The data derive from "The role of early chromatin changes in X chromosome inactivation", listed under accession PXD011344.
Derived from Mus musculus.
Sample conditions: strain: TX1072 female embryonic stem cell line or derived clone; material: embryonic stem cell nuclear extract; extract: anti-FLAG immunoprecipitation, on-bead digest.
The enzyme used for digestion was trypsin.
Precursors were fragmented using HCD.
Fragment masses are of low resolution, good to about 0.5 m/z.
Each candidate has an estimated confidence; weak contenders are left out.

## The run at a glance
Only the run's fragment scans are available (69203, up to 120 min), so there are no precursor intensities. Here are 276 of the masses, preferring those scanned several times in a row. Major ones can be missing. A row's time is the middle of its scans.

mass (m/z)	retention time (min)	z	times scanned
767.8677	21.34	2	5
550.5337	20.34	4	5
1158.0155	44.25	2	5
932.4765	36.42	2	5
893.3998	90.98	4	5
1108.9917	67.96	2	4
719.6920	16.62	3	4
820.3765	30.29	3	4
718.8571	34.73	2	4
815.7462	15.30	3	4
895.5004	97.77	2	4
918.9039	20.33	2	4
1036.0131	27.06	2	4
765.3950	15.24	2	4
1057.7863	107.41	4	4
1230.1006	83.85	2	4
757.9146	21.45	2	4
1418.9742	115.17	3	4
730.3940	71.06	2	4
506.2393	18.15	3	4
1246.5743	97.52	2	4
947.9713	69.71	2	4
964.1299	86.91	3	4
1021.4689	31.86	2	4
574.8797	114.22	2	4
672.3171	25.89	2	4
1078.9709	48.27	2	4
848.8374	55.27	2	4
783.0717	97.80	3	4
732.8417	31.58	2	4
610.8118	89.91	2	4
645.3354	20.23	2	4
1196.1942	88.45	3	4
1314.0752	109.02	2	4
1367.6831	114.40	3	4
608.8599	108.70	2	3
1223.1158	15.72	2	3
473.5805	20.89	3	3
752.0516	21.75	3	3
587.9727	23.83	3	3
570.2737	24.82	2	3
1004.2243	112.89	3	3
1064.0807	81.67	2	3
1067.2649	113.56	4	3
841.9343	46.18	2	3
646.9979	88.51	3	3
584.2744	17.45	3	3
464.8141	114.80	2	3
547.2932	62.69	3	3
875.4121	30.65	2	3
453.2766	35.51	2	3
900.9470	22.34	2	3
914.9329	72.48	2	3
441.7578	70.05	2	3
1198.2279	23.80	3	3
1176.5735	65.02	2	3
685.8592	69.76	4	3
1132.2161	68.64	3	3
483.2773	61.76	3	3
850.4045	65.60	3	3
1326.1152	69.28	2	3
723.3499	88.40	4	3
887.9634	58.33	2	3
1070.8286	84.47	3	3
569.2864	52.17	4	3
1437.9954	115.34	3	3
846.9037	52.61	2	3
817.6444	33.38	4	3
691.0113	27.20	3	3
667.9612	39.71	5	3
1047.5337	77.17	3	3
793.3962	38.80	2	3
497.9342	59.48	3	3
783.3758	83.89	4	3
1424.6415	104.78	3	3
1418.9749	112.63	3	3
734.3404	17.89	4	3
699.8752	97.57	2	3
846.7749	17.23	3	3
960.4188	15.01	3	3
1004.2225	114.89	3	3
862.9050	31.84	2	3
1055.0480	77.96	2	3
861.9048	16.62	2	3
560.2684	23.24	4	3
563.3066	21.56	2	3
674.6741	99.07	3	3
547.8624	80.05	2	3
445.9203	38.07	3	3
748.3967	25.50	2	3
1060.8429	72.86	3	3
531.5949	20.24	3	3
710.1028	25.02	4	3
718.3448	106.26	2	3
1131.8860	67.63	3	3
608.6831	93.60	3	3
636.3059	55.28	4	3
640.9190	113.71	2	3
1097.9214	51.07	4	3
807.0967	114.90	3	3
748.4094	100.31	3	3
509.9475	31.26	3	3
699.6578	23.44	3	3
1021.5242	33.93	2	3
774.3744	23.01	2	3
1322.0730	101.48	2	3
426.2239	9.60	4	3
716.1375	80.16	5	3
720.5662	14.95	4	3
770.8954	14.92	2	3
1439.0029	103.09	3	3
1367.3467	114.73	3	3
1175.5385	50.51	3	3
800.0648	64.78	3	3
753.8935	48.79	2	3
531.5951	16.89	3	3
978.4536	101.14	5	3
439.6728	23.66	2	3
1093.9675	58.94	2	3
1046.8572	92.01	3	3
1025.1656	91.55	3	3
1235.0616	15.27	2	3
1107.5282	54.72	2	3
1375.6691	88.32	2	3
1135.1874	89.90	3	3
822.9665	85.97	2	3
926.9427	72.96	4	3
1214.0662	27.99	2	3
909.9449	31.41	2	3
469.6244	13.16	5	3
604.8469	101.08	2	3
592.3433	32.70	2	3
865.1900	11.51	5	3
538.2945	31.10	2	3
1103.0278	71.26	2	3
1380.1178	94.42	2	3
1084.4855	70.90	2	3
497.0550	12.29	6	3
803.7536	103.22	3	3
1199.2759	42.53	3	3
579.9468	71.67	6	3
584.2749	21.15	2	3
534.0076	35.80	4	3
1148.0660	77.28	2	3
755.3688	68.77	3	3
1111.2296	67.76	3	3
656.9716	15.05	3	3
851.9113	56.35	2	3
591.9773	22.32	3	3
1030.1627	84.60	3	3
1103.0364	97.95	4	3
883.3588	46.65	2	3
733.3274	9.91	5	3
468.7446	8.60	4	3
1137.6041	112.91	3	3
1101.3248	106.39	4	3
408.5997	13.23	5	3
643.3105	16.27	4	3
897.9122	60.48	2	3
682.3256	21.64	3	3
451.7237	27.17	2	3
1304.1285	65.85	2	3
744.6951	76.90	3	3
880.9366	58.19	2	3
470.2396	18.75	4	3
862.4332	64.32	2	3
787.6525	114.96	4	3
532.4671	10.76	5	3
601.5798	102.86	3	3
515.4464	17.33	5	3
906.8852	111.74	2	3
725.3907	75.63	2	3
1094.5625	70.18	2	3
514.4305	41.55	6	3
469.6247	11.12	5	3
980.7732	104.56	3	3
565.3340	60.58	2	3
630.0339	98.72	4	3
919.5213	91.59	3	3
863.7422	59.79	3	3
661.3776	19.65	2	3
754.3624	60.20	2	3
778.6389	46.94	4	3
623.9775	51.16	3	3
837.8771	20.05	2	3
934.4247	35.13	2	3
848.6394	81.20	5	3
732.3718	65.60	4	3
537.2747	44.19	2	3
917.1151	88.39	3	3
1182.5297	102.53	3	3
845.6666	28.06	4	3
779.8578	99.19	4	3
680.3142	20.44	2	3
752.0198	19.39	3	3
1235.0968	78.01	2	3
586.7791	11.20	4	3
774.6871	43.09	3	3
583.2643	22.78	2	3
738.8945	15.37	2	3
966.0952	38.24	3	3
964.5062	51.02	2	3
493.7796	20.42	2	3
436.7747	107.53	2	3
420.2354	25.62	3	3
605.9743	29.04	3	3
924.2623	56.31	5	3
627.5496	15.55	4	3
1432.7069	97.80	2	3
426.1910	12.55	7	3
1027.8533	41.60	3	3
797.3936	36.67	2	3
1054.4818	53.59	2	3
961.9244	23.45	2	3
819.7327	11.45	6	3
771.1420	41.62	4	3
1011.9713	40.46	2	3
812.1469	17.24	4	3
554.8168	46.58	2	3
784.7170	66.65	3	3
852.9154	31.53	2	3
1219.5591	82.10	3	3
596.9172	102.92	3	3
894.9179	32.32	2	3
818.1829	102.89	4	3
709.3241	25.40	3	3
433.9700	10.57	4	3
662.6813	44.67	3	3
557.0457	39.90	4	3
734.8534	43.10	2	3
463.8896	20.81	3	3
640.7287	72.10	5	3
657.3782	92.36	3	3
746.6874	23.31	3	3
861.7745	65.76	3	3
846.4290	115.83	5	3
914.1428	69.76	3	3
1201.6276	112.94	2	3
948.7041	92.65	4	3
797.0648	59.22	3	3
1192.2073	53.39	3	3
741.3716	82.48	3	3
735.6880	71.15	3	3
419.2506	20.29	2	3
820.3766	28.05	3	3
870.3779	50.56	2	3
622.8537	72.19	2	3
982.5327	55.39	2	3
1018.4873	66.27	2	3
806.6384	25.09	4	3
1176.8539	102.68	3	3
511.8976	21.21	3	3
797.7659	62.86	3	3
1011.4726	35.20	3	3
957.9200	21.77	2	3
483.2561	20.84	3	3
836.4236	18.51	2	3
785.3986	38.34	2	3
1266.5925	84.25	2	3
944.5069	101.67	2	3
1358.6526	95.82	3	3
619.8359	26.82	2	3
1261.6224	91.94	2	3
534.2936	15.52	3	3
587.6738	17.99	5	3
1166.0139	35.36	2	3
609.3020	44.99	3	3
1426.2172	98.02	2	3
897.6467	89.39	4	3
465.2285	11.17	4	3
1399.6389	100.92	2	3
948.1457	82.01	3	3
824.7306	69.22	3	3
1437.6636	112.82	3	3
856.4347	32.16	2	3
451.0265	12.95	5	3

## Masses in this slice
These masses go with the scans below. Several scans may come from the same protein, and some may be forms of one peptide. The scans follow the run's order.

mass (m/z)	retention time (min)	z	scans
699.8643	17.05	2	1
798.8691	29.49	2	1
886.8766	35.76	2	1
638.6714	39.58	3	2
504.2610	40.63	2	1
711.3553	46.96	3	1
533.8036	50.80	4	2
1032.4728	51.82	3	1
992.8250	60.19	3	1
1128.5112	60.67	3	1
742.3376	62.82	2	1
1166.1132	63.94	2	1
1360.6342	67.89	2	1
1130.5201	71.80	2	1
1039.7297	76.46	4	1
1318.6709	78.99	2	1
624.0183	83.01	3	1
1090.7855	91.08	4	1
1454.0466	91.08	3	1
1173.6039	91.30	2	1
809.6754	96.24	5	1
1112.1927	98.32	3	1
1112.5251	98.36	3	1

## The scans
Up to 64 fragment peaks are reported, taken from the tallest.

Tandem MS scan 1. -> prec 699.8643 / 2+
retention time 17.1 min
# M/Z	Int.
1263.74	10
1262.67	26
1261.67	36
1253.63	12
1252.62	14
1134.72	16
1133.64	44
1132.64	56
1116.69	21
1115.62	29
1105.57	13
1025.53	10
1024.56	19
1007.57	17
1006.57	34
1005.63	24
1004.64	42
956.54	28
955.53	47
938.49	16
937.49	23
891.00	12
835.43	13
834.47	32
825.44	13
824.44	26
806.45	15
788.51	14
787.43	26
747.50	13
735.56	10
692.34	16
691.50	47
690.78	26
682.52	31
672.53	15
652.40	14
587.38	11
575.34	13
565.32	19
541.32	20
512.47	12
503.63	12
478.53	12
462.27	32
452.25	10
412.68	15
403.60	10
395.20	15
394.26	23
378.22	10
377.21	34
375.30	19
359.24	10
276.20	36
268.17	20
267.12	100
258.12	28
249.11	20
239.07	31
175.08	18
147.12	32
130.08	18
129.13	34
Peaks accounted for: 129.13 y1-H2O, 147.12 y1, 239.07 a2, 249.11 b2-H2O, 258.12 y2-H2O, 267.12 b2, 276.20 y2, 375.30 y3, 377.21 b3-H2O or b7^2, 395.20 b3, 412.68 b8^2, 452.25 b4, 462.27 y4, 565.32 b5, 575.34 y5, 652.40 b6, 690.78 parent-H2O^2, 747.50 y7, 806.45 b8-H2O, 824.44 b8, 825.44 b8 iso1, 834.47 y8, 835.43 y8 iso1, 937.49 b9, 938.49 b9 iso1, 1004.64 y10, 1005.63 y10 iso1, 1006.57 b10-H2O, 1007.57 b10-H2O iso1, 1024.56 b10, 1025.53 b10 iso1, 1105.57 b11-H2O, 1115.62 y11-NH3, 1116.69 y11-NH3 iso1, 1132.64 y11, 1133.64 y11 iso1, 1252.62 b12, 1253.63 b12 iso1, 1261.67 y12, 1262.67 y12 iso1
Top hit: HEQGLSTALSVEK
Match probability: 99%
Alternatives: none close
Protein: Splicing factor 45 (Rbm17, Q8JZX4)

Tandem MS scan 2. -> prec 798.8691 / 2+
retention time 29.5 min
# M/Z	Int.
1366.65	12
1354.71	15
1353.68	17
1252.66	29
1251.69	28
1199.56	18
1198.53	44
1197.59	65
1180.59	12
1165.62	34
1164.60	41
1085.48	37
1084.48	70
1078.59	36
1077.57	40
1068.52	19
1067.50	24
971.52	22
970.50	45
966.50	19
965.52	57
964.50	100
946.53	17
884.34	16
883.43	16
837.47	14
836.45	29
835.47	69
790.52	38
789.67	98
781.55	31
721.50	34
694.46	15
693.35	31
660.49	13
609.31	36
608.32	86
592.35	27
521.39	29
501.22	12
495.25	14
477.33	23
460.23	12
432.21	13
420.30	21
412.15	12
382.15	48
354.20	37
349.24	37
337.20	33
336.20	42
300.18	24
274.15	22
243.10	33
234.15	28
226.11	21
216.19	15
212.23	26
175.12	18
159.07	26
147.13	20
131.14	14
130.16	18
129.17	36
Peaks accounted for: 159.07 b2, 175.12 y1, 212.23 b3-H2O, 349.24 y3, 420.30 y4, 432.21 b5, 501.22 b6-H2O, 521.39 y5, 608.32 y6, 609.31 y6 iso1, 721.50 y7, 789.67 parent-H2O^2, 836.45 y8, 837.47 y8 iso1, 965.52 y9, 966.50 y9 iso1, 1078.59 y10, 1165.62 y11, 1252.66 y12
Top hit: ASADSSLEN[Deamidated]LSTASSR
Match probability: 65%
Alternatives: ASADSSLENLSTASSR picked at isotope +1 (confidence 15%); something else (confidence 20%)
A deamidated peptide is hard to tell from a heavier isotope of the unmodified one.
Protein: RAS protein activator like 2 (Rasal2, E9PW37), if the peptide is right

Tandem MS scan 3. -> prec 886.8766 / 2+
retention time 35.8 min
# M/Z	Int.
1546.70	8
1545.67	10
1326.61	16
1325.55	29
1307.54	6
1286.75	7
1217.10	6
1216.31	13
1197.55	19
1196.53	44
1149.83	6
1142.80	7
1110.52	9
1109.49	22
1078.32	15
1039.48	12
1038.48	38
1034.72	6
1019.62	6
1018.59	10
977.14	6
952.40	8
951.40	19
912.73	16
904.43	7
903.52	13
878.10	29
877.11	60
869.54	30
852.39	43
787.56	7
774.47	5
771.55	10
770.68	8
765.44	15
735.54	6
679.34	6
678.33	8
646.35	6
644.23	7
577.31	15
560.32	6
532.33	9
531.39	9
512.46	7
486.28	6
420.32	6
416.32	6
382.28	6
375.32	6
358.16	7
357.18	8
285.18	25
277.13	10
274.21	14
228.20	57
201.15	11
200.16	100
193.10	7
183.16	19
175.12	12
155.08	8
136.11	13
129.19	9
Peaks accounted for: none made
Top hit: none found

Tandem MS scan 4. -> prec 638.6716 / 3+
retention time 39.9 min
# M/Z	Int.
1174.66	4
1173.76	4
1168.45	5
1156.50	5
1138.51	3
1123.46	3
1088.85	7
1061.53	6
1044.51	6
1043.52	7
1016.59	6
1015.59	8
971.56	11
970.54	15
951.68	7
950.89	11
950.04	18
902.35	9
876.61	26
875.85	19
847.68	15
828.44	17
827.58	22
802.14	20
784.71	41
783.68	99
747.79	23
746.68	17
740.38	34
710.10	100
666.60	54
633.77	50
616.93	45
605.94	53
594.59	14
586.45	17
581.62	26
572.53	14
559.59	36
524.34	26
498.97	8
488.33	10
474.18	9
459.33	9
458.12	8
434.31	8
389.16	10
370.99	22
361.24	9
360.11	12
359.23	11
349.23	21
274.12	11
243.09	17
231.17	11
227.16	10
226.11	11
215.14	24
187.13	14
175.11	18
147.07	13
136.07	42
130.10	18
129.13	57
Peaks accounted for: 175.11 y1, 243.09 b2-NH3, 370.99 y6^2 or b3-H2O, 389.16 b3, 572.53 y4, 740.38 y6, 827.58 y15^2, 970.54 y8, 971.56 y8 iso1, 1138.51 y10-H2O, 1173.76 b11, 1174.66 b11 iso1
Top hit: MKELGPTSVTEPAHFLR picked at isotope +1
Match probability: 99%
Alternatives: none close
Protein: Enkurin domain-containing protein 1 (Enkd1, Q7TSV9)

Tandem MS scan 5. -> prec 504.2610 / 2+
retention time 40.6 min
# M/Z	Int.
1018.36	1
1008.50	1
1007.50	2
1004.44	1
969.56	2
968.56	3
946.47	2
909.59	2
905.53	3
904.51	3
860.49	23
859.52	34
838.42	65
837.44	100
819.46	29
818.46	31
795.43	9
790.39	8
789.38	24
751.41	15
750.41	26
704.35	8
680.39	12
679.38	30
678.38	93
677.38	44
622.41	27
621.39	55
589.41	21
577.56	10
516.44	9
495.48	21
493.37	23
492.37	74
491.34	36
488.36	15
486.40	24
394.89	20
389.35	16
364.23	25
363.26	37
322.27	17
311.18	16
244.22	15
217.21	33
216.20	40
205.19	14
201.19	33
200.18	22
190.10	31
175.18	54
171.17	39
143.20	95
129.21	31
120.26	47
Peaks accounted for: 120.26 immonium F, 143.20 a2, 171.17 b2, 175.18 y1, 311.18 y5^2, 322.27 y2, 492.37 y4, 493.37 y4 iso1, 495.48 parent-H2O^2, 621.39 y5, 622.41 y5 iso1, 750.41 y6, 751.41 y6 iso1, 837.44 y7, 838.42 y7 iso1
Top hit: GLSEEGLFR
Match probability: 99%
Alternatives: none close
Protein: Rho GTPase-activating protein 22 (Arhgap22, Q8BL80)

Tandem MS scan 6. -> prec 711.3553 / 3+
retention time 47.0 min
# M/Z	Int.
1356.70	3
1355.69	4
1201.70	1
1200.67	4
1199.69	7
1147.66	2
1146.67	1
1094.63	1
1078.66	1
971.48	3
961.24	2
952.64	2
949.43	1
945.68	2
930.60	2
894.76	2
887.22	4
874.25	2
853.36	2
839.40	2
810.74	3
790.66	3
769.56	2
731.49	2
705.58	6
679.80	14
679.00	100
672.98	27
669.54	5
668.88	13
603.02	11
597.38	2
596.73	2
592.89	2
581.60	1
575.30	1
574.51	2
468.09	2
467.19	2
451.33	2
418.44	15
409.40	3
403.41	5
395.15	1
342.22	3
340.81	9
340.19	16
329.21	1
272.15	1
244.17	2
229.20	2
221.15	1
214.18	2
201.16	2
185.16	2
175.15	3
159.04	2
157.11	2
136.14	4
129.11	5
Peaks accounted for: 157.11 y1-H2O, 175.15 y1, 329.21 y3, 340.19 y6^2, 342.22 b3, 418.44 y8-H3PO4^2, 603.02 y17-H3PO4^3, 679.00 parent-H3PO4^3, 705.58 parent-H2O^3, 790.66 y15-H3PO4^2, 853.36 b16-H3PO4^2, 930.60 b18-H3PO4^2, 971.48 b9, 1199.69 b11, 1200.67 b11 iso1, 1355.69 b13-H3PO4, 1356.70 b13-H3PO4 iso1
Top hit: LDLLTSGRDLDSS[Phospho]PPRGPR
Match probability: 90%
Alternatives: LDLLTSGRDLDS[Phospho]SPPRGPR (confidence 10%)
The peaks do not settle the modification site.
Protein: Enkurin domain-containing protein 1 (Enkd1, Q7TSV9)

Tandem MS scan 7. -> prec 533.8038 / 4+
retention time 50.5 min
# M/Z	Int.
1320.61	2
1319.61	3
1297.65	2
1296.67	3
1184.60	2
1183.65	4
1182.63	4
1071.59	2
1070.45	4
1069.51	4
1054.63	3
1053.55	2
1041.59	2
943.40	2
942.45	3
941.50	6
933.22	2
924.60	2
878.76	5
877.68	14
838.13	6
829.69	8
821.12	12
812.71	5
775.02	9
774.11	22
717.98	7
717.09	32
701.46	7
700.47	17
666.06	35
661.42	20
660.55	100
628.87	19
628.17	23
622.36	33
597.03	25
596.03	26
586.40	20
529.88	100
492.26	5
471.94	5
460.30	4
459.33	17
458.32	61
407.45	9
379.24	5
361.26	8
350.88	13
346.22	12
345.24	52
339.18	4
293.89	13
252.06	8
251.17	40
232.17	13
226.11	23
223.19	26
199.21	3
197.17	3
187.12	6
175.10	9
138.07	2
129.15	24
Peaks accounted for: 175.10 y1, 223.19 a2, 232.17 y2, 251.17 b2, 293.89 y5^2, 345.24 y3, 350.88 y6^2, 361.26 b3-H2O, 379.24 b3, 407.45 y7^2, 458.32 y4, 459.33 y4 iso1, 471.94 y8^2, 492.26 b4, 586.40 y5, 596.03 b10^2, 628.17 y16^3, 660.55 b11^2, 666.06 y17^3, 700.47 y6, 701.46 y6 iso1, 717.09 b12^2, 774.11 b13^2, 821.12 y14^2, 838.13 b14^2, 877.68 y15^2, 941.50 y16^2, 1053.55 y9-H2O, 1054.63 y9-NH3, 1071.59 y9, 1319.61 b11, 1320.61 b11 iso1
Top hit: HLQLAIRNDEELNKLLGR
Match probability: 99%
Alternatives: none close
Protein: Histone H2A type 1-B (H2ac4, C0HKE1) (or a close relative)

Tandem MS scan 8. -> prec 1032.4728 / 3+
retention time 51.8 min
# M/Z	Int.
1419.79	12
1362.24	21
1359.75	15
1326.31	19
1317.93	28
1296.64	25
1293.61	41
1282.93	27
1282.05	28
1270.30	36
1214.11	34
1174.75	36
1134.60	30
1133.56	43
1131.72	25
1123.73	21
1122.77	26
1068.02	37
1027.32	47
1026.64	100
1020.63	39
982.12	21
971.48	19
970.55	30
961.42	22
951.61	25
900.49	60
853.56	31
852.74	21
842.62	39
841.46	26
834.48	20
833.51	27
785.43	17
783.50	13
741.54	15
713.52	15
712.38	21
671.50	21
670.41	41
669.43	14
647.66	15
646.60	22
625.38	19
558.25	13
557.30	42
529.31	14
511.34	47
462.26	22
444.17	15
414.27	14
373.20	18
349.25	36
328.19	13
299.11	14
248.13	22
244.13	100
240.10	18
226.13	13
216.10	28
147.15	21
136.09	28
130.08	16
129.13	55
Peaks accounted for: 129.13 y1-H2O, 136.09 immonium Y, 147.15 y1, 240.10 b2-H2O, 248.13 y2, 349.25 y3, 373.20 b3, 444.17 b4, 462.26 y4, 529.31 a5, 557.30 b5, 558.25 b5 iso1, 625.38 y5, 646.60 b11^2, 670.41 b6, 671.50 b6 iso1, 712.38 y6, 785.43 b13^2, 833.51 b7, 841.46 y7, 842.62 b14^2, 900.49 b15^2, 951.61 y15-H2O^2, 961.42 b8, 970.55 y8, 971.48 y8 iso1, 982.12 b16^2, 1026.64 parent-H2O^3, 1068.02 y17^2, 1133.56 y9, 1134.60 y9 iso1, 1270.30 y20^2, 1296.64 y10, 1317.93 b21^2 or y21-H2O^2, 1362.24 y22^2, 1419.79 y23^2
Top hit: KEDALLYQSKDYN[Deamidated]DDYYEESYLTTK
Match probability: 90%
Alternatives: none close
Protein: Emerin (Emd, O08579)

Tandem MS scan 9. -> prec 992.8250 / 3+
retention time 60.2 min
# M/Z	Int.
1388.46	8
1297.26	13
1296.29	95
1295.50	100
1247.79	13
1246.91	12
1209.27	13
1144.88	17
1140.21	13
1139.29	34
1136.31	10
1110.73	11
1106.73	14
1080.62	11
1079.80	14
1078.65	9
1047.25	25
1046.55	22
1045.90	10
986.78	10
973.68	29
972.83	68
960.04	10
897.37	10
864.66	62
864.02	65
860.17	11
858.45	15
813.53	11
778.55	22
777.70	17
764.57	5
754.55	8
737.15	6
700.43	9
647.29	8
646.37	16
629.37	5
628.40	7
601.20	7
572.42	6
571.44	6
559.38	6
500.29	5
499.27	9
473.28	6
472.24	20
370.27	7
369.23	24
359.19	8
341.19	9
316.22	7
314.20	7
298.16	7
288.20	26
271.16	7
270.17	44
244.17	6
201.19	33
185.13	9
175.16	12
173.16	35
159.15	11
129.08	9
Peaks accounted for: 173.16 a2, 175.16 y1, 201.19 b2, 270.17 b3-H2O, 288.20 b3, 359.19 a4, 369.23 b4-H2O, 370.27 b4-H2O iso1, 472.24 y4, 473.28 y4 iso1, 601.20 y11^2, 700.43 y6 or b7, 778.55 y14^2, 813.53 y7, 860.17 y15^2, 864.02 y23^3, 897.37 y24^3, 972.83 y17^2, 1046.55 y18^2, 1110.73 y19^2, 1139.29 y20^2 or b21^2, 1295.50 y23^2
Top hit: TVSVPSEGQFPEYPQ[Deamidated]EGTTKLEVPAER
Match probability: 65%
Alternatives: TVSVPSEGQFPEYPQEGTTKLEVPAER picked at isotope +1 (confidence 5%); TVSVPSEGQ[Deamidated]FPEYPQEGTTKLEVPAER (confidence 5%); something else (confidence 25%)
Protein: RAS protein activator like 2 (Rasal2, E9PW37), if the peptide is right

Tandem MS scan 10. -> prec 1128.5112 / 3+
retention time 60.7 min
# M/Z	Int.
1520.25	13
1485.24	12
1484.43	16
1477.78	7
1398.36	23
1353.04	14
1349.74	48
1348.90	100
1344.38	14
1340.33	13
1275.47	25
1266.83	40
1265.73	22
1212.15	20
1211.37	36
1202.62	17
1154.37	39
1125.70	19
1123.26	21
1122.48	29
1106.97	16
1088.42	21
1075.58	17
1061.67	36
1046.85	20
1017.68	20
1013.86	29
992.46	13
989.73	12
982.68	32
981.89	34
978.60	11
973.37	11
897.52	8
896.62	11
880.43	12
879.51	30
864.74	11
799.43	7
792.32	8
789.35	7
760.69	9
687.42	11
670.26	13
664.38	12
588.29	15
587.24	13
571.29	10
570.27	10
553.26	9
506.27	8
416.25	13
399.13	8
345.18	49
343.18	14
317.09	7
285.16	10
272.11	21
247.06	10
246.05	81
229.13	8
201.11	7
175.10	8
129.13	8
Peaks accounted for: 175.10 y1, 229.13 b2-NH3, 246.05 b2, 272.11 y2, 317.09 a3, 345.18 b3, 399.13 b4-NH3, 416.25 b4, 506.27 y4, 570.27 b6-H2O, 571.29 b6-NH3 or y15-H2O^3, 588.29 b6, 664.38 y6, 670.26 b7-NH3, 687.42 b7, 792.32 y7, 864.74 y15^2 or b24^3, 879.51 y8, 880.43 y8 iso1, 981.89 y17^2, 992.46 y9, 1013.86 y28^3, 1017.68 y18^2, 1046.85 y29^3, 1122.48 parent-H2O^3, 1125.70 y20^2, 1154.37 y21^2, 1202.62 y22-H2O^2, 1211.37 y22^2, 1265.73 y11, 1266.83 y23-H2O^2, 1275.47 y23^2, 1340.33 y24-H2O^2, 1348.90 y24^2, 1477.78 y13, 1520.25 y28^2
Top hit: MNVAGDVFQN[Deamidated]GESAPHHNPDSWISQSASFPR
Match probability: 70%
Alternatives: MNVAGDVFQNGESAPHHN[Deamidated]PDSWISQSASFPR (confidence 15%); MNVAGDVFQ[Deamidated]NGESAPHHNPDSWISQSASFPR (confidence 5%)
The peaks do not settle the modification site.
Protein: Zinc finger MYM-type protein 2 (Zmym2, Q9CU65)

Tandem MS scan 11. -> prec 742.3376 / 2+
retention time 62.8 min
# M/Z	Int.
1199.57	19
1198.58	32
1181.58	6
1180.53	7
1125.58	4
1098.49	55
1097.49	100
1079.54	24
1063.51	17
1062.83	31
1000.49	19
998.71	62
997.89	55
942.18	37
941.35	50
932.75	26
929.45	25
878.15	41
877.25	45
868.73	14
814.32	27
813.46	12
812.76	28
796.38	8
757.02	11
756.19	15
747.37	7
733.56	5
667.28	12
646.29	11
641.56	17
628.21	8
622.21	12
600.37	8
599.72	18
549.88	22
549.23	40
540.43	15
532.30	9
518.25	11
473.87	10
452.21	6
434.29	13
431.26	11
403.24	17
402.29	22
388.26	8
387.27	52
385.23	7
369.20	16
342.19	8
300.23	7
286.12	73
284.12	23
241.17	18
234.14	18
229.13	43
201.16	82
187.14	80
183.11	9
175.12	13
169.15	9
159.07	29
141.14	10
Peaks accounted for: 175.12 y1, 201.16 a2, 229.13 b2, 369.20 y3-H2O, 387.27 y3, 388.26 y3 iso1, 532.30 b5-NH3, 549.23 b5, 646.29 b6, 733.56 parent-H2O^2, 1000.49 b10, 1079.54 b11-H2O, 1097.49 b11, 1098.49 b11 iso1
Top hit: EVCNCPPLSGPDPR
Match probability: 95%
Alternatives: none close
Protein: Metalloendopeptidase OMA1, mitochondrial (Oma1, Q9D8H7)

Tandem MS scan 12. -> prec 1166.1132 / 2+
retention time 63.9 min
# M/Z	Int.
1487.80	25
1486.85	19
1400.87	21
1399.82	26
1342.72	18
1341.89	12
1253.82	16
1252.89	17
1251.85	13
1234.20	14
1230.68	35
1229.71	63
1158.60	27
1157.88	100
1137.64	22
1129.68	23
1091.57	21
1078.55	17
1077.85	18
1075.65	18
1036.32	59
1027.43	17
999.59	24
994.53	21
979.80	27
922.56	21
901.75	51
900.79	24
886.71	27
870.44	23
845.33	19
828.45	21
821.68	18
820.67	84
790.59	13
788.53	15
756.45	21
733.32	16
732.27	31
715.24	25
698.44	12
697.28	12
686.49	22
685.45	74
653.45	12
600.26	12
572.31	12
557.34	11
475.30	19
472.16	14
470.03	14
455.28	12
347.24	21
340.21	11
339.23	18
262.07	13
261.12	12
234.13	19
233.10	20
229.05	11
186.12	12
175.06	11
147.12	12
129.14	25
Peaks accounted for: 129.14 y1-H2O, 147.12 y1, 233.10 a2, 234.13 y2, 261.12 b2, 347.24 y3 or a3, 472.16 b4-NH3, 475.30 y4, 600.26 b6-NH3, 685.45 y6, 686.49 y6 iso1, 715.24 b7-NH3, 732.27 b7, 733.32 b7 iso1, 756.45 y7, 828.45 b8-NH3, 845.33 b8, 870.44 y8, 999.59 y9, 1036.32 y20^2, 1229.71 y11, 1230.68 y11 iso1, 1342.72 y12, 1399.82 y13, 1400.87 y13 iso1, 1486.85 y14
Top hit: IFNNGADLSGITEENAPLKLSK
Match probability: 99%
Alternatives: none close
Protein: Alpha-1-antitrypsin 1-4 (Serpina1d, Q00897) (or a close relative)

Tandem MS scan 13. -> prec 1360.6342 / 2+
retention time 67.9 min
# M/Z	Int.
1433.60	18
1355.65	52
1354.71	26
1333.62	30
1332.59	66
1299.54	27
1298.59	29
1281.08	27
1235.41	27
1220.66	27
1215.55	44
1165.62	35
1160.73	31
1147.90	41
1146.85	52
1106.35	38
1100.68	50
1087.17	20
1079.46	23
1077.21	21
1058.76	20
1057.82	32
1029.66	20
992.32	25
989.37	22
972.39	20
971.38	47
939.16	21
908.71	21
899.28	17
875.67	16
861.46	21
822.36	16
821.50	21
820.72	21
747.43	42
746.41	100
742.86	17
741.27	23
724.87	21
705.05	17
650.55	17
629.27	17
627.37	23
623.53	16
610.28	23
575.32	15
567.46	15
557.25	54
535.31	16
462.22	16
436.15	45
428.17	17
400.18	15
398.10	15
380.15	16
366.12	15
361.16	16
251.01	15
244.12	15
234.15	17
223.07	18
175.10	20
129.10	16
Peaks accounted for: 129.10 y1-H2O, 234.15 y2, 400.18 b4, 436.15 y4, 535.31 y5, 610.28 b6-NH3, 627.37 b6, 741.27 b7, 746.41 y7, 747.43 y7 iso1, 861.46 y8, 971.38 b9-H2O, 989.37 b9, 992.32 y9, 1106.35 y10, 1235.41 y11, 1332.59 y12, 1333.62 y12 iso1, 1433.60 y13
Top hit: AAQENLNTFGLQTPENMDPNVSDSK
Match probability: 99%
Alternatives: none close
Protein: Probable JmjC domain-containing histone demethylation protein 2C (Jmjd1c, Q69ZK6)

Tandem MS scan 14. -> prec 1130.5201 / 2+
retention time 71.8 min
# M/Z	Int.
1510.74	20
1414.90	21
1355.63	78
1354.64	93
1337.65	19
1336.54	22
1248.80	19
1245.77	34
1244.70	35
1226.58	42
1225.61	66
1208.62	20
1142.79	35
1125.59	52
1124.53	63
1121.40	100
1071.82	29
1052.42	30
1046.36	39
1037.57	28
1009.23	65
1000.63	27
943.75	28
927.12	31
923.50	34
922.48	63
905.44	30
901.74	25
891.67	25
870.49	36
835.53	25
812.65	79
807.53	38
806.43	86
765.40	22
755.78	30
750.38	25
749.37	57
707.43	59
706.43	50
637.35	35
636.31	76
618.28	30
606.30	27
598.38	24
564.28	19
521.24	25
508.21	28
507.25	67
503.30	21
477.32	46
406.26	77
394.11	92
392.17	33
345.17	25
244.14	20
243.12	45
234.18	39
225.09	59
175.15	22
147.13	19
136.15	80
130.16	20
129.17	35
Peaks accounted for: 129.17 y1-H2O, 136.15 immonium Y, 147.13 y1, 234.18 y2, 244.14 b2, 477.32 y4, 606.30 y5, 707.43 y6, 750.38 b6, 755.78 y14^2, 812.65 y15^2, 835.53 y7, 922.48 y8, 923.50 y8 iso1, 1009.23 y18^2, 1037.57 y9, 1121.40 parent-H2O^2, 1124.53 y10, 1125.59 y10 iso1, 1208.62 y11-NH3, 1225.61 y11, 1226.58 y11 iso1, 1336.54 y12-H2O, 1354.64 y12, 1355.63 y12 iso1, 1510.74 y14
Top hit: [Carbamyl]-SLYDDLGVETSDSKTEGWSK
Match probability: 50%
Alternatives: something else (confidence 50%)
Protein: Splicing factor 45 (Rbm17, Q8JZX4), if the peptide is right

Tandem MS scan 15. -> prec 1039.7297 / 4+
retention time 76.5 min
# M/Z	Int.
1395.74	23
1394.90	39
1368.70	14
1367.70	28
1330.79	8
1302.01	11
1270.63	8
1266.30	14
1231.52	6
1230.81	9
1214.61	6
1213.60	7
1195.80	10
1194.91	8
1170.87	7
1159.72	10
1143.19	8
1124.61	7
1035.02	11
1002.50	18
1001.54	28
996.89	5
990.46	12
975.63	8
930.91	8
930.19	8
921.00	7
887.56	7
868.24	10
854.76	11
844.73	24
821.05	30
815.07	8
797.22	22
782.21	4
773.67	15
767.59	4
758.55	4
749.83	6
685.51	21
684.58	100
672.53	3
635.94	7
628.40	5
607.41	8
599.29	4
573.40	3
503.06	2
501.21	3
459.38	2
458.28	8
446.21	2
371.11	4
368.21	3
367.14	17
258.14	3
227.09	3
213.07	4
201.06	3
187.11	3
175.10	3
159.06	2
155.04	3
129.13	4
Peaks accounted for: 129.13 a1, 175.10 y1, 371.11 b3, 458.28 y4, 459.38 y4 iso1, 573.40 y5, 599.29 b5, 607.41 y11^2, 635.94 y12^2, 672.53 y6, 684.58 y13^2, 773.67 b19^3, 797.22 b20^3, 821.05 b21^3, 868.24 b23^3, 990.46 b8, 1001.54 y9, 1002.50 y9 iso1, 1035.02 parent-H2O^4, 1159.72 b19^2, 1213.60 y11, 1214.61 y11 iso1, 1230.81 b21^2, 1266.30 b22^2, 1270.63 y12, 1302.01 b23^2, 1367.70 y13, 1368.70 y13 iso1, 1394.90 b25^2
Top hit: RVDIDEFDENKFVDEHEEAAAAAGEPGPDPCEVDGLLR picked at isotope +1
Match probability: 90%
Alternatives: RVDIDEFDEN[Deamidated]KFVDEHEEAAAAAGEPGPDPCEVDGLLR (confidence 10%)
A deamidated peptide is hard to tell from a heavier isotope of the unmodified one.
Protein: Actin-related protein 2/3 complex subunit 5-like protein (Arpc5l, Q9D898)

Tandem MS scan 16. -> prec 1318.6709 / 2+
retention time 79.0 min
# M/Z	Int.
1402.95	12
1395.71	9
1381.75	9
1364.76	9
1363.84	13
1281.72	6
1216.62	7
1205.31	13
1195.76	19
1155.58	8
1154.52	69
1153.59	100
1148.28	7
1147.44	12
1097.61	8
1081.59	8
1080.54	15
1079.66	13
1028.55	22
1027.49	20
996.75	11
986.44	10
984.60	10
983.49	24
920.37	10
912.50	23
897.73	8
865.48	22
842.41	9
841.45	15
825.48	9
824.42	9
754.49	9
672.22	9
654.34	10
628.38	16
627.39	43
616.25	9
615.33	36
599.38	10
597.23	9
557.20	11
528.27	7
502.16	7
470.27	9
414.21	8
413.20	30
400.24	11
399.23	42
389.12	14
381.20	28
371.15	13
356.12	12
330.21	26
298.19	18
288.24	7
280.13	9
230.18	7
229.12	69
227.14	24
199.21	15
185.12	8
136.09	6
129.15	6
Peaks accounted for: 199.21 a2, 227.14 b2, 229.12 y2, 330.21 y3, 356.12 b3, 597.23 b6-H2O, 615.33 b6, 616.25 b6 iso1, 627.39 y6, 628.38 y6 iso1, 824.42 b8-NH3, 841.45 b8, 842.41 b8 iso1, 912.50 b9, 984.60 y10, 1027.49 b10, 1079.66 y11-H2O, 1080.54 y11-NH3, 1081.59 y11-NH3 iso1, 1097.61 y11, 1195.76 b12 or b24-H2O^2
Top hit: LLESGDPEADPASEKLQASAPSLTPI
Match probability: 90%
Alternatives: none close
Protein: Gap junction beta-3 protein (Gjb3, P28231)

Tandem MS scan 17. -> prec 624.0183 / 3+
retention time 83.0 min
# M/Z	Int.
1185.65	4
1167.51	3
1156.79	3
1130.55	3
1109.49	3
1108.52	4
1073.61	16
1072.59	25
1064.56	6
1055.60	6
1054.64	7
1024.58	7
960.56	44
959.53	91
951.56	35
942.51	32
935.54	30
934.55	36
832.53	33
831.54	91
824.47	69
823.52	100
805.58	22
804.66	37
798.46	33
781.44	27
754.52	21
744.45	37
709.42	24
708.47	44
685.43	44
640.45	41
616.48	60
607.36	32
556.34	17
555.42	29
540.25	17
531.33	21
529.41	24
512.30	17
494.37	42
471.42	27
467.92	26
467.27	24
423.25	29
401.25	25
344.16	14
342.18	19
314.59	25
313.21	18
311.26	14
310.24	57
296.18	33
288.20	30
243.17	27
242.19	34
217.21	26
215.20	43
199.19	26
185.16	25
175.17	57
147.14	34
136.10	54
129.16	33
Peaks accounted for: 175.17 y1, 215.20 a2, 288.20 y2, 344.16 b3, 401.25 y3, 471.42 y8-H2O^2, 529.41 y4, 616.48 y5, 685.43 b6, 744.45 y6, 781.44 b7-NH3, 798.46 b7, 831.54 y7, 832.53 y7 iso1, 959.53 y8, 960.56 y8 iso1, 1054.64 y9-H2O, 1072.59 y9, 1073.61 y9 iso1, 1108.52 b10-H2O, 1109.49 b10-H2O iso1, 1185.65 y10
Top hit: LETLNNLLQSQSQLLR
Match probability: 99%
Alternatives: none close
Protein: Enkurin domain-containing protein 1 (Enkd1, Q7TSV9)

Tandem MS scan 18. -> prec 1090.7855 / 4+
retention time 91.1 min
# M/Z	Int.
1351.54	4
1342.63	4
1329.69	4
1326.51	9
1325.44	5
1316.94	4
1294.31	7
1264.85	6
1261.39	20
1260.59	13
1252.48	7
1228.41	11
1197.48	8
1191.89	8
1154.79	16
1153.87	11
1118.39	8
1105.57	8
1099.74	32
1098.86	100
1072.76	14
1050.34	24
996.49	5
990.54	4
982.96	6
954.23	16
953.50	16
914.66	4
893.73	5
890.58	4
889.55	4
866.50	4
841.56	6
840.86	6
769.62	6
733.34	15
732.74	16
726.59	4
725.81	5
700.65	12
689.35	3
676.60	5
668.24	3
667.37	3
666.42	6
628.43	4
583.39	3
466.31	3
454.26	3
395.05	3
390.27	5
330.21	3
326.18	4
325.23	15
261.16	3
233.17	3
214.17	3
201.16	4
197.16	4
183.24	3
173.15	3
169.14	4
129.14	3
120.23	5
Peaks accounted for: 129.14 y1-H2O, 390.27 b3, 583.39 y10^2, 733.34 y21^3, 866.50 y16^2, 953.50 y18^2, 1050.34 y20^2, 1098.86 y21^2, 1228.41 b22^2, 1252.48 b11, 1261.39 y24^2
Top hit: FQNSSVEDDDDVVFIEPVQPPPSSAPLVADQ[Deamidated]RPITFTSSK
Match probability: 75%
Alternatives: something else (confidence 25%)
Protein: Zinc finger MYM-type protein 2 (Zmym2, Q9CU65), if the peptide is right

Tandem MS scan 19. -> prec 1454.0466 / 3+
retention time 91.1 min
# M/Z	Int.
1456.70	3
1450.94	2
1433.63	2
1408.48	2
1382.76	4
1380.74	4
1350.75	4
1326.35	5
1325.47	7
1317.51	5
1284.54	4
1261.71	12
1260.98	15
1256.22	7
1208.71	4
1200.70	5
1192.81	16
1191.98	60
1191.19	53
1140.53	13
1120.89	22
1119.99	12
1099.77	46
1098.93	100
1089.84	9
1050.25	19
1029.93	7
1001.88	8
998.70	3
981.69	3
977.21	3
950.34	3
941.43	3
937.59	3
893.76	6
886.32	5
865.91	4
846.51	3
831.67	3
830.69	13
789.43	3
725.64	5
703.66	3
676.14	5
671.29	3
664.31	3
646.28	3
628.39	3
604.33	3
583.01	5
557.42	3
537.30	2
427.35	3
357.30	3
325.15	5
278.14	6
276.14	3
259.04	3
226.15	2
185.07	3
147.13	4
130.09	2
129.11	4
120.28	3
Peaks accounted for: 129.11 y1-H2O, 147.13 y1, 259.04 b2-NH3, 276.14 b2, 583.01 y10^2, 646.28 b6-H2O, 664.31 b6, 830.69 y15^2, 1001.88 y19^2, 1050.25 y20^2, 1089.84 y21-H2O^2, 1098.93 y21^2, 1260.98 y24^2, 1261.71 y11-H2O, 1325.47 y25^2, 1350.75 y12, 1433.63 b13-H2O
Top hit: FQN[Deamidated]SSVEDDDDVVFIEPVQPPPSSAPLVADQRPITFTSSK
Match probability: 45%
Alternatives: FQNSSVEDDDDVVFIEPVQPPPSSAPLVADQRPITFTSSK picked at isotope +1 (confidence 30%); FQNSSVEDDDDVVFIEPVQ[Deamidated]PPPSSAPLVADQRPITFTSSK (confidence 5%); something else (confidence 20%)
Protein: Zinc finger MYM-type protein 2 (Zmym2, Q9CU65), if the peptide is right

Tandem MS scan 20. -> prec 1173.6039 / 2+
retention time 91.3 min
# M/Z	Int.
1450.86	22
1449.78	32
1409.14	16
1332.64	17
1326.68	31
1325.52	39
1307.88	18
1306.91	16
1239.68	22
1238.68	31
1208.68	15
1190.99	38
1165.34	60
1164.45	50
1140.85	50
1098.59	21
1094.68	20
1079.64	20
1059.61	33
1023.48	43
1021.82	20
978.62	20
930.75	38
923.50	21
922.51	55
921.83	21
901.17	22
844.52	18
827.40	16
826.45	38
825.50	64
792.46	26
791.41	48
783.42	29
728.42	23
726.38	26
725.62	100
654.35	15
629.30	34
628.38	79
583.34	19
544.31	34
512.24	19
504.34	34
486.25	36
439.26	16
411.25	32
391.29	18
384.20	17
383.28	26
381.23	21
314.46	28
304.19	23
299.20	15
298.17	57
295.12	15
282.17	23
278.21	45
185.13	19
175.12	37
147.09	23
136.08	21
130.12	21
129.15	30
Peaks accounted for: 129.15 y1-H2O, 147.09 a2 or y1, 175.12 b2, 278.21 y2, 304.19 b3, 391.29 y3, 504.34 y4, 728.42 b7-NH3, 844.52 b8, 901.17 y16^2, 978.62 b18^2, 1059.61 y9, 1164.45 parent-H2O^2
Top hit: SSEIEQAVQSLDRNGIDLLMK
Match probability: 90%
Alternatives: none close
Protein: Actin-related protein 2/3 complex subunit 5-like protein (Arpc5l, Q9D898)

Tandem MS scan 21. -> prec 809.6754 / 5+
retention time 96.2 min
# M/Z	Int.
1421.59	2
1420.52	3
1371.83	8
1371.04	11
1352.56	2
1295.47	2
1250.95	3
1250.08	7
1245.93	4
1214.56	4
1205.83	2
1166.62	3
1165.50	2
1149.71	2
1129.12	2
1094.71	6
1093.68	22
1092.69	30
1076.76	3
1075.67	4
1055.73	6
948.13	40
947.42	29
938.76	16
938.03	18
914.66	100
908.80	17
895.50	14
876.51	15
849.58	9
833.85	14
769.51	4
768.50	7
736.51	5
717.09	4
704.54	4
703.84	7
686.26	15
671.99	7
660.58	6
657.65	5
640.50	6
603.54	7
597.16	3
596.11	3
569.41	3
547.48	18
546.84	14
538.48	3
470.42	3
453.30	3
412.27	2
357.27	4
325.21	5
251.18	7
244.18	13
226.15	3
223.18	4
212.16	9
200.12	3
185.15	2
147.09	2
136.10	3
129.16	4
Compared with scan 7, this peptide measures about 1912.15 Da heavier. Recurring here: that scan's b2, b10^2, b11^2 and b12^2.
Peaks accounted for: 129.16 y1-H2O, 147.09 y1, 223.18 a2, 226.15 y2-H2O, 244.18 y2, 251.18 b2, 357.27 y3, 453.30 y4-NH3, 470.42 y4, 546.84 y10^2, 569.41 y5, 596.11 b10^2, 603.54 y11^2, 640.50 y6, 660.58 b11^2, 717.09 b12^2, 768.50 y7, 769.51 y7 iso1, 833.85 y24^3 or b22^3, 876.51 b23^3, 895.50 b24^3, 914.66 b25^3, 947.42 b26^3, 1075.67 y10-NH3, 1092.69 y10, 1093.68 y10 iso1, 1205.83 y11, 1371.04 b25^2, 1420.52 b26^2
Top hit: HLQLAIRNDEELNKLLGRVTIAQGGVLPNIQAVLLPK
Match probability: 99%
Alternatives: none close
Protein: Histone H2A type 1-B (H2ac4, C0HKE1) (or a close relative)

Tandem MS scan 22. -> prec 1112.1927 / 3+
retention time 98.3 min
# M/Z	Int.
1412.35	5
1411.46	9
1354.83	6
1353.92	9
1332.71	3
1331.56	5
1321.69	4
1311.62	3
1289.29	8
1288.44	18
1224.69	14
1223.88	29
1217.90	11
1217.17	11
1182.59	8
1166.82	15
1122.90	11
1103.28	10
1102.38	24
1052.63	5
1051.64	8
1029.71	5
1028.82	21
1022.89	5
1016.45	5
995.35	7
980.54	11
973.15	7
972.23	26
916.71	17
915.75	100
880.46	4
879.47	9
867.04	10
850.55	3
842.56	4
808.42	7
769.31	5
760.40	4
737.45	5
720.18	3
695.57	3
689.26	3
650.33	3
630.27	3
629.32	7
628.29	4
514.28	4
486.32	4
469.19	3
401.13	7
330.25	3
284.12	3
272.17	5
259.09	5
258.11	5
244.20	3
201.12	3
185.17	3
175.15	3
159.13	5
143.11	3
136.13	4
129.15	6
Peaks accounted for: 136.13 immonium Y, 143.11 b2, 175.15 y1, 244.20 a3, 401.13 b4, 514.28 b5, 629.32 b6, 630.27 b6 iso1, 695.57 y11^2, 760.40 b7, 850.55 b15^2, 867.04 y14^2, 915.75 y15^2, 972.23 y16^2, 1028.82 y17^2, 1102.38 y18^2, 1166.82 y19^2, 1223.88 y20^2, 1288.44 y21^2, 1353.92 y22^2, 1411.46 y23^2
Top hit: AAEELDMENEFLLPPVFGEEYEEQPRPR
Match probability: 99%
Alternatives: none close
Protein: Zinc finger MYM-type protein 2 (Zmym2, Q9CU65)

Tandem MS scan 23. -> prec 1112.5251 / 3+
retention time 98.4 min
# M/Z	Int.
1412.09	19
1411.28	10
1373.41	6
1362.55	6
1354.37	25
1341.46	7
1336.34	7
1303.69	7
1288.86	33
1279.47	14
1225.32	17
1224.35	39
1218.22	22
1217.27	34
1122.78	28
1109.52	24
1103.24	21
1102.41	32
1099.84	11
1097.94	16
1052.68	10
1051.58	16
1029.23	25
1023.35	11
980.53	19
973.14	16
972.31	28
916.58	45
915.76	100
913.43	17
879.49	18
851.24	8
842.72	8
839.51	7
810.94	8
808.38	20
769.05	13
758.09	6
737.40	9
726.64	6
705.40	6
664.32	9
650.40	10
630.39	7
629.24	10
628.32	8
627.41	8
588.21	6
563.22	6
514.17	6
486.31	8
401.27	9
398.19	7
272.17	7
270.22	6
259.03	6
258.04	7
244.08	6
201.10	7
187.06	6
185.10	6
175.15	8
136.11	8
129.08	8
Peaks accounted for: 136.11 immonium Y, 175.15 y1, 244.08 a3, 401.27 b4, 486.31 a5, 514.17 b5, 629.24 b6, 915.76 y15^2, 972.31 y16^2, 1029.23 y17^2, 1102.41 y18^2, 1224.35 y20^2, 1279.47 b11, 1288.86 y21^2, 1341.46 b23^2, 1354.37 y22^2, 1412.09 y23^2
Top hit: AAEELDMENEFLLPPVFGEEYEEQ[Deamidated]PRPR
Match probability: 50%
Alternatives: AAEELDMENEFLLPPVFGEEYEEQPRPR picked at isotope +1 (confidence 25%); something else (confidence 25%)
A deamidated peptide is hard to tell from a heavier isotope of the unmodified one.
Protein: Zinc finger MYM-type protein 2 (Zmym2, Q9CU65), if the peptide is right

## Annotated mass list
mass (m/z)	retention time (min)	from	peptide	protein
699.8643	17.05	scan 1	HEQGLSTALSVEK	Rbm17
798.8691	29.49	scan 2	ASADSSLEN[Deamidated]LSTASSR (uncertain)	Rasal2, if the peptide is right
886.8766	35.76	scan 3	unlabelled	-
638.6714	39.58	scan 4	MKELGPTSVTEPAHFLR picked at isotope +1	Enkd1
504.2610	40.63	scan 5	GLSEEGLFR	Arhgap22
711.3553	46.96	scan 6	LDLLTSGRDLDSS[Phospho]PPRGPR (site uncertain)	Enkd1
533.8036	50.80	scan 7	HLQLAIRNDEELNKLLGR	H2ac4 (or a close relative)
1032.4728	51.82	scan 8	KEDALLYQSKDYN[Deamidated]DDYYEESYLTTK	Emd
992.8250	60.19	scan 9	TVSVPSEGQFPEYPQ[Deamidated]EGTTKLEVPAER (uncertain)	Rasal2, if the peptide is right
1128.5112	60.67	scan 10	MNVAGDVFQN[Deamidated]GESAPHHNPDSWISQSASFPR (site uncertain)	Zmym2
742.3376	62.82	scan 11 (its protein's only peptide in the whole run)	EVCNCPPLSGPDPR	Oma1 (rests on one peptide)
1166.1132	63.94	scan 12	IFNNGADLSGITEENAPLKLSK	Serpina1d (or a close relative)
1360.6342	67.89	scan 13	AAQENLNTFGLQTPENMDPNVSDSK	Jmjd1c
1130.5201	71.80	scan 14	[Carbamyl]-SLYDDLGVETSDSKTEGWSK (uncertain)	Rbm17, if the peptide is right
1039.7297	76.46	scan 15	RVDIDEFDENKFVDEHEEAAAAAGEPGPDPCEVDGLLR picked at isotope +1	Arpc5l
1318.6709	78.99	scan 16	LLESGDPEADPASEKLQASAPSLTPI	Gjb3
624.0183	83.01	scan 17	LETLNNLLQSQSQLLR	Enkd1
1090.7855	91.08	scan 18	FQNSSVEDDDDVVFIEPVQPPPSSAPLVADQ[Deamidated]RPITFTSSK (uncertain)	Zmym2, if the peptide is right
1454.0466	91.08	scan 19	FQN[Deamidated]SSVEDDDDVVFIEPVQPPPSSAPLVADQRPITFTSSK (only a guess)	Zmym2, if the peptide is right
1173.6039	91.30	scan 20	SSEIEQAVQSLDRNGIDLLMK	Arpc5l
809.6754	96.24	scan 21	HLQLAIRNDEELNKLLGRVTIAQGGVLPNIQAVLLPK	H2ac4 (or a close relative)
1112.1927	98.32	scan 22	AAEELDMENEFLLPPVFGEEYEEQPRPR	Zmym2
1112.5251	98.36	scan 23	AAEELDMENEFLLPPVFGEEYEEQ[Deamidated]PRPR (only a guess)	Zmym2, if the peptide is right

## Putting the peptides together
- Scans 4, 6 and 17: 3 peptides of Enkurin domain-containing protein 1 (Enkd1, Q7TSV9). These scans cover residues 40-58, 150-166 and 285-300 of its 346 residues.
- Scans 7 and 21: 2 peptides of Histone H2A type 1-B (H2ac4, C0HKE1). These scans cover residues 83-119 of its 130 residues. Each could also come from a close relative.
- Scans 10 and 22: 2 peptides of Zinc finger MYM-type protein 2 (Zmym2, Q9CU65). These scans cover residues 264-294 and 1012-1039 of its 1376 residues. Scans 18, 19 and 23 may belong here too.
- Scans 15 and 20: 2 peptides of Actin-related protein 2/3 complex subunit 5-like protein (Arpc5l, Q9D898). These scans cover residues 12-49 and 90-110 of its 153 residues.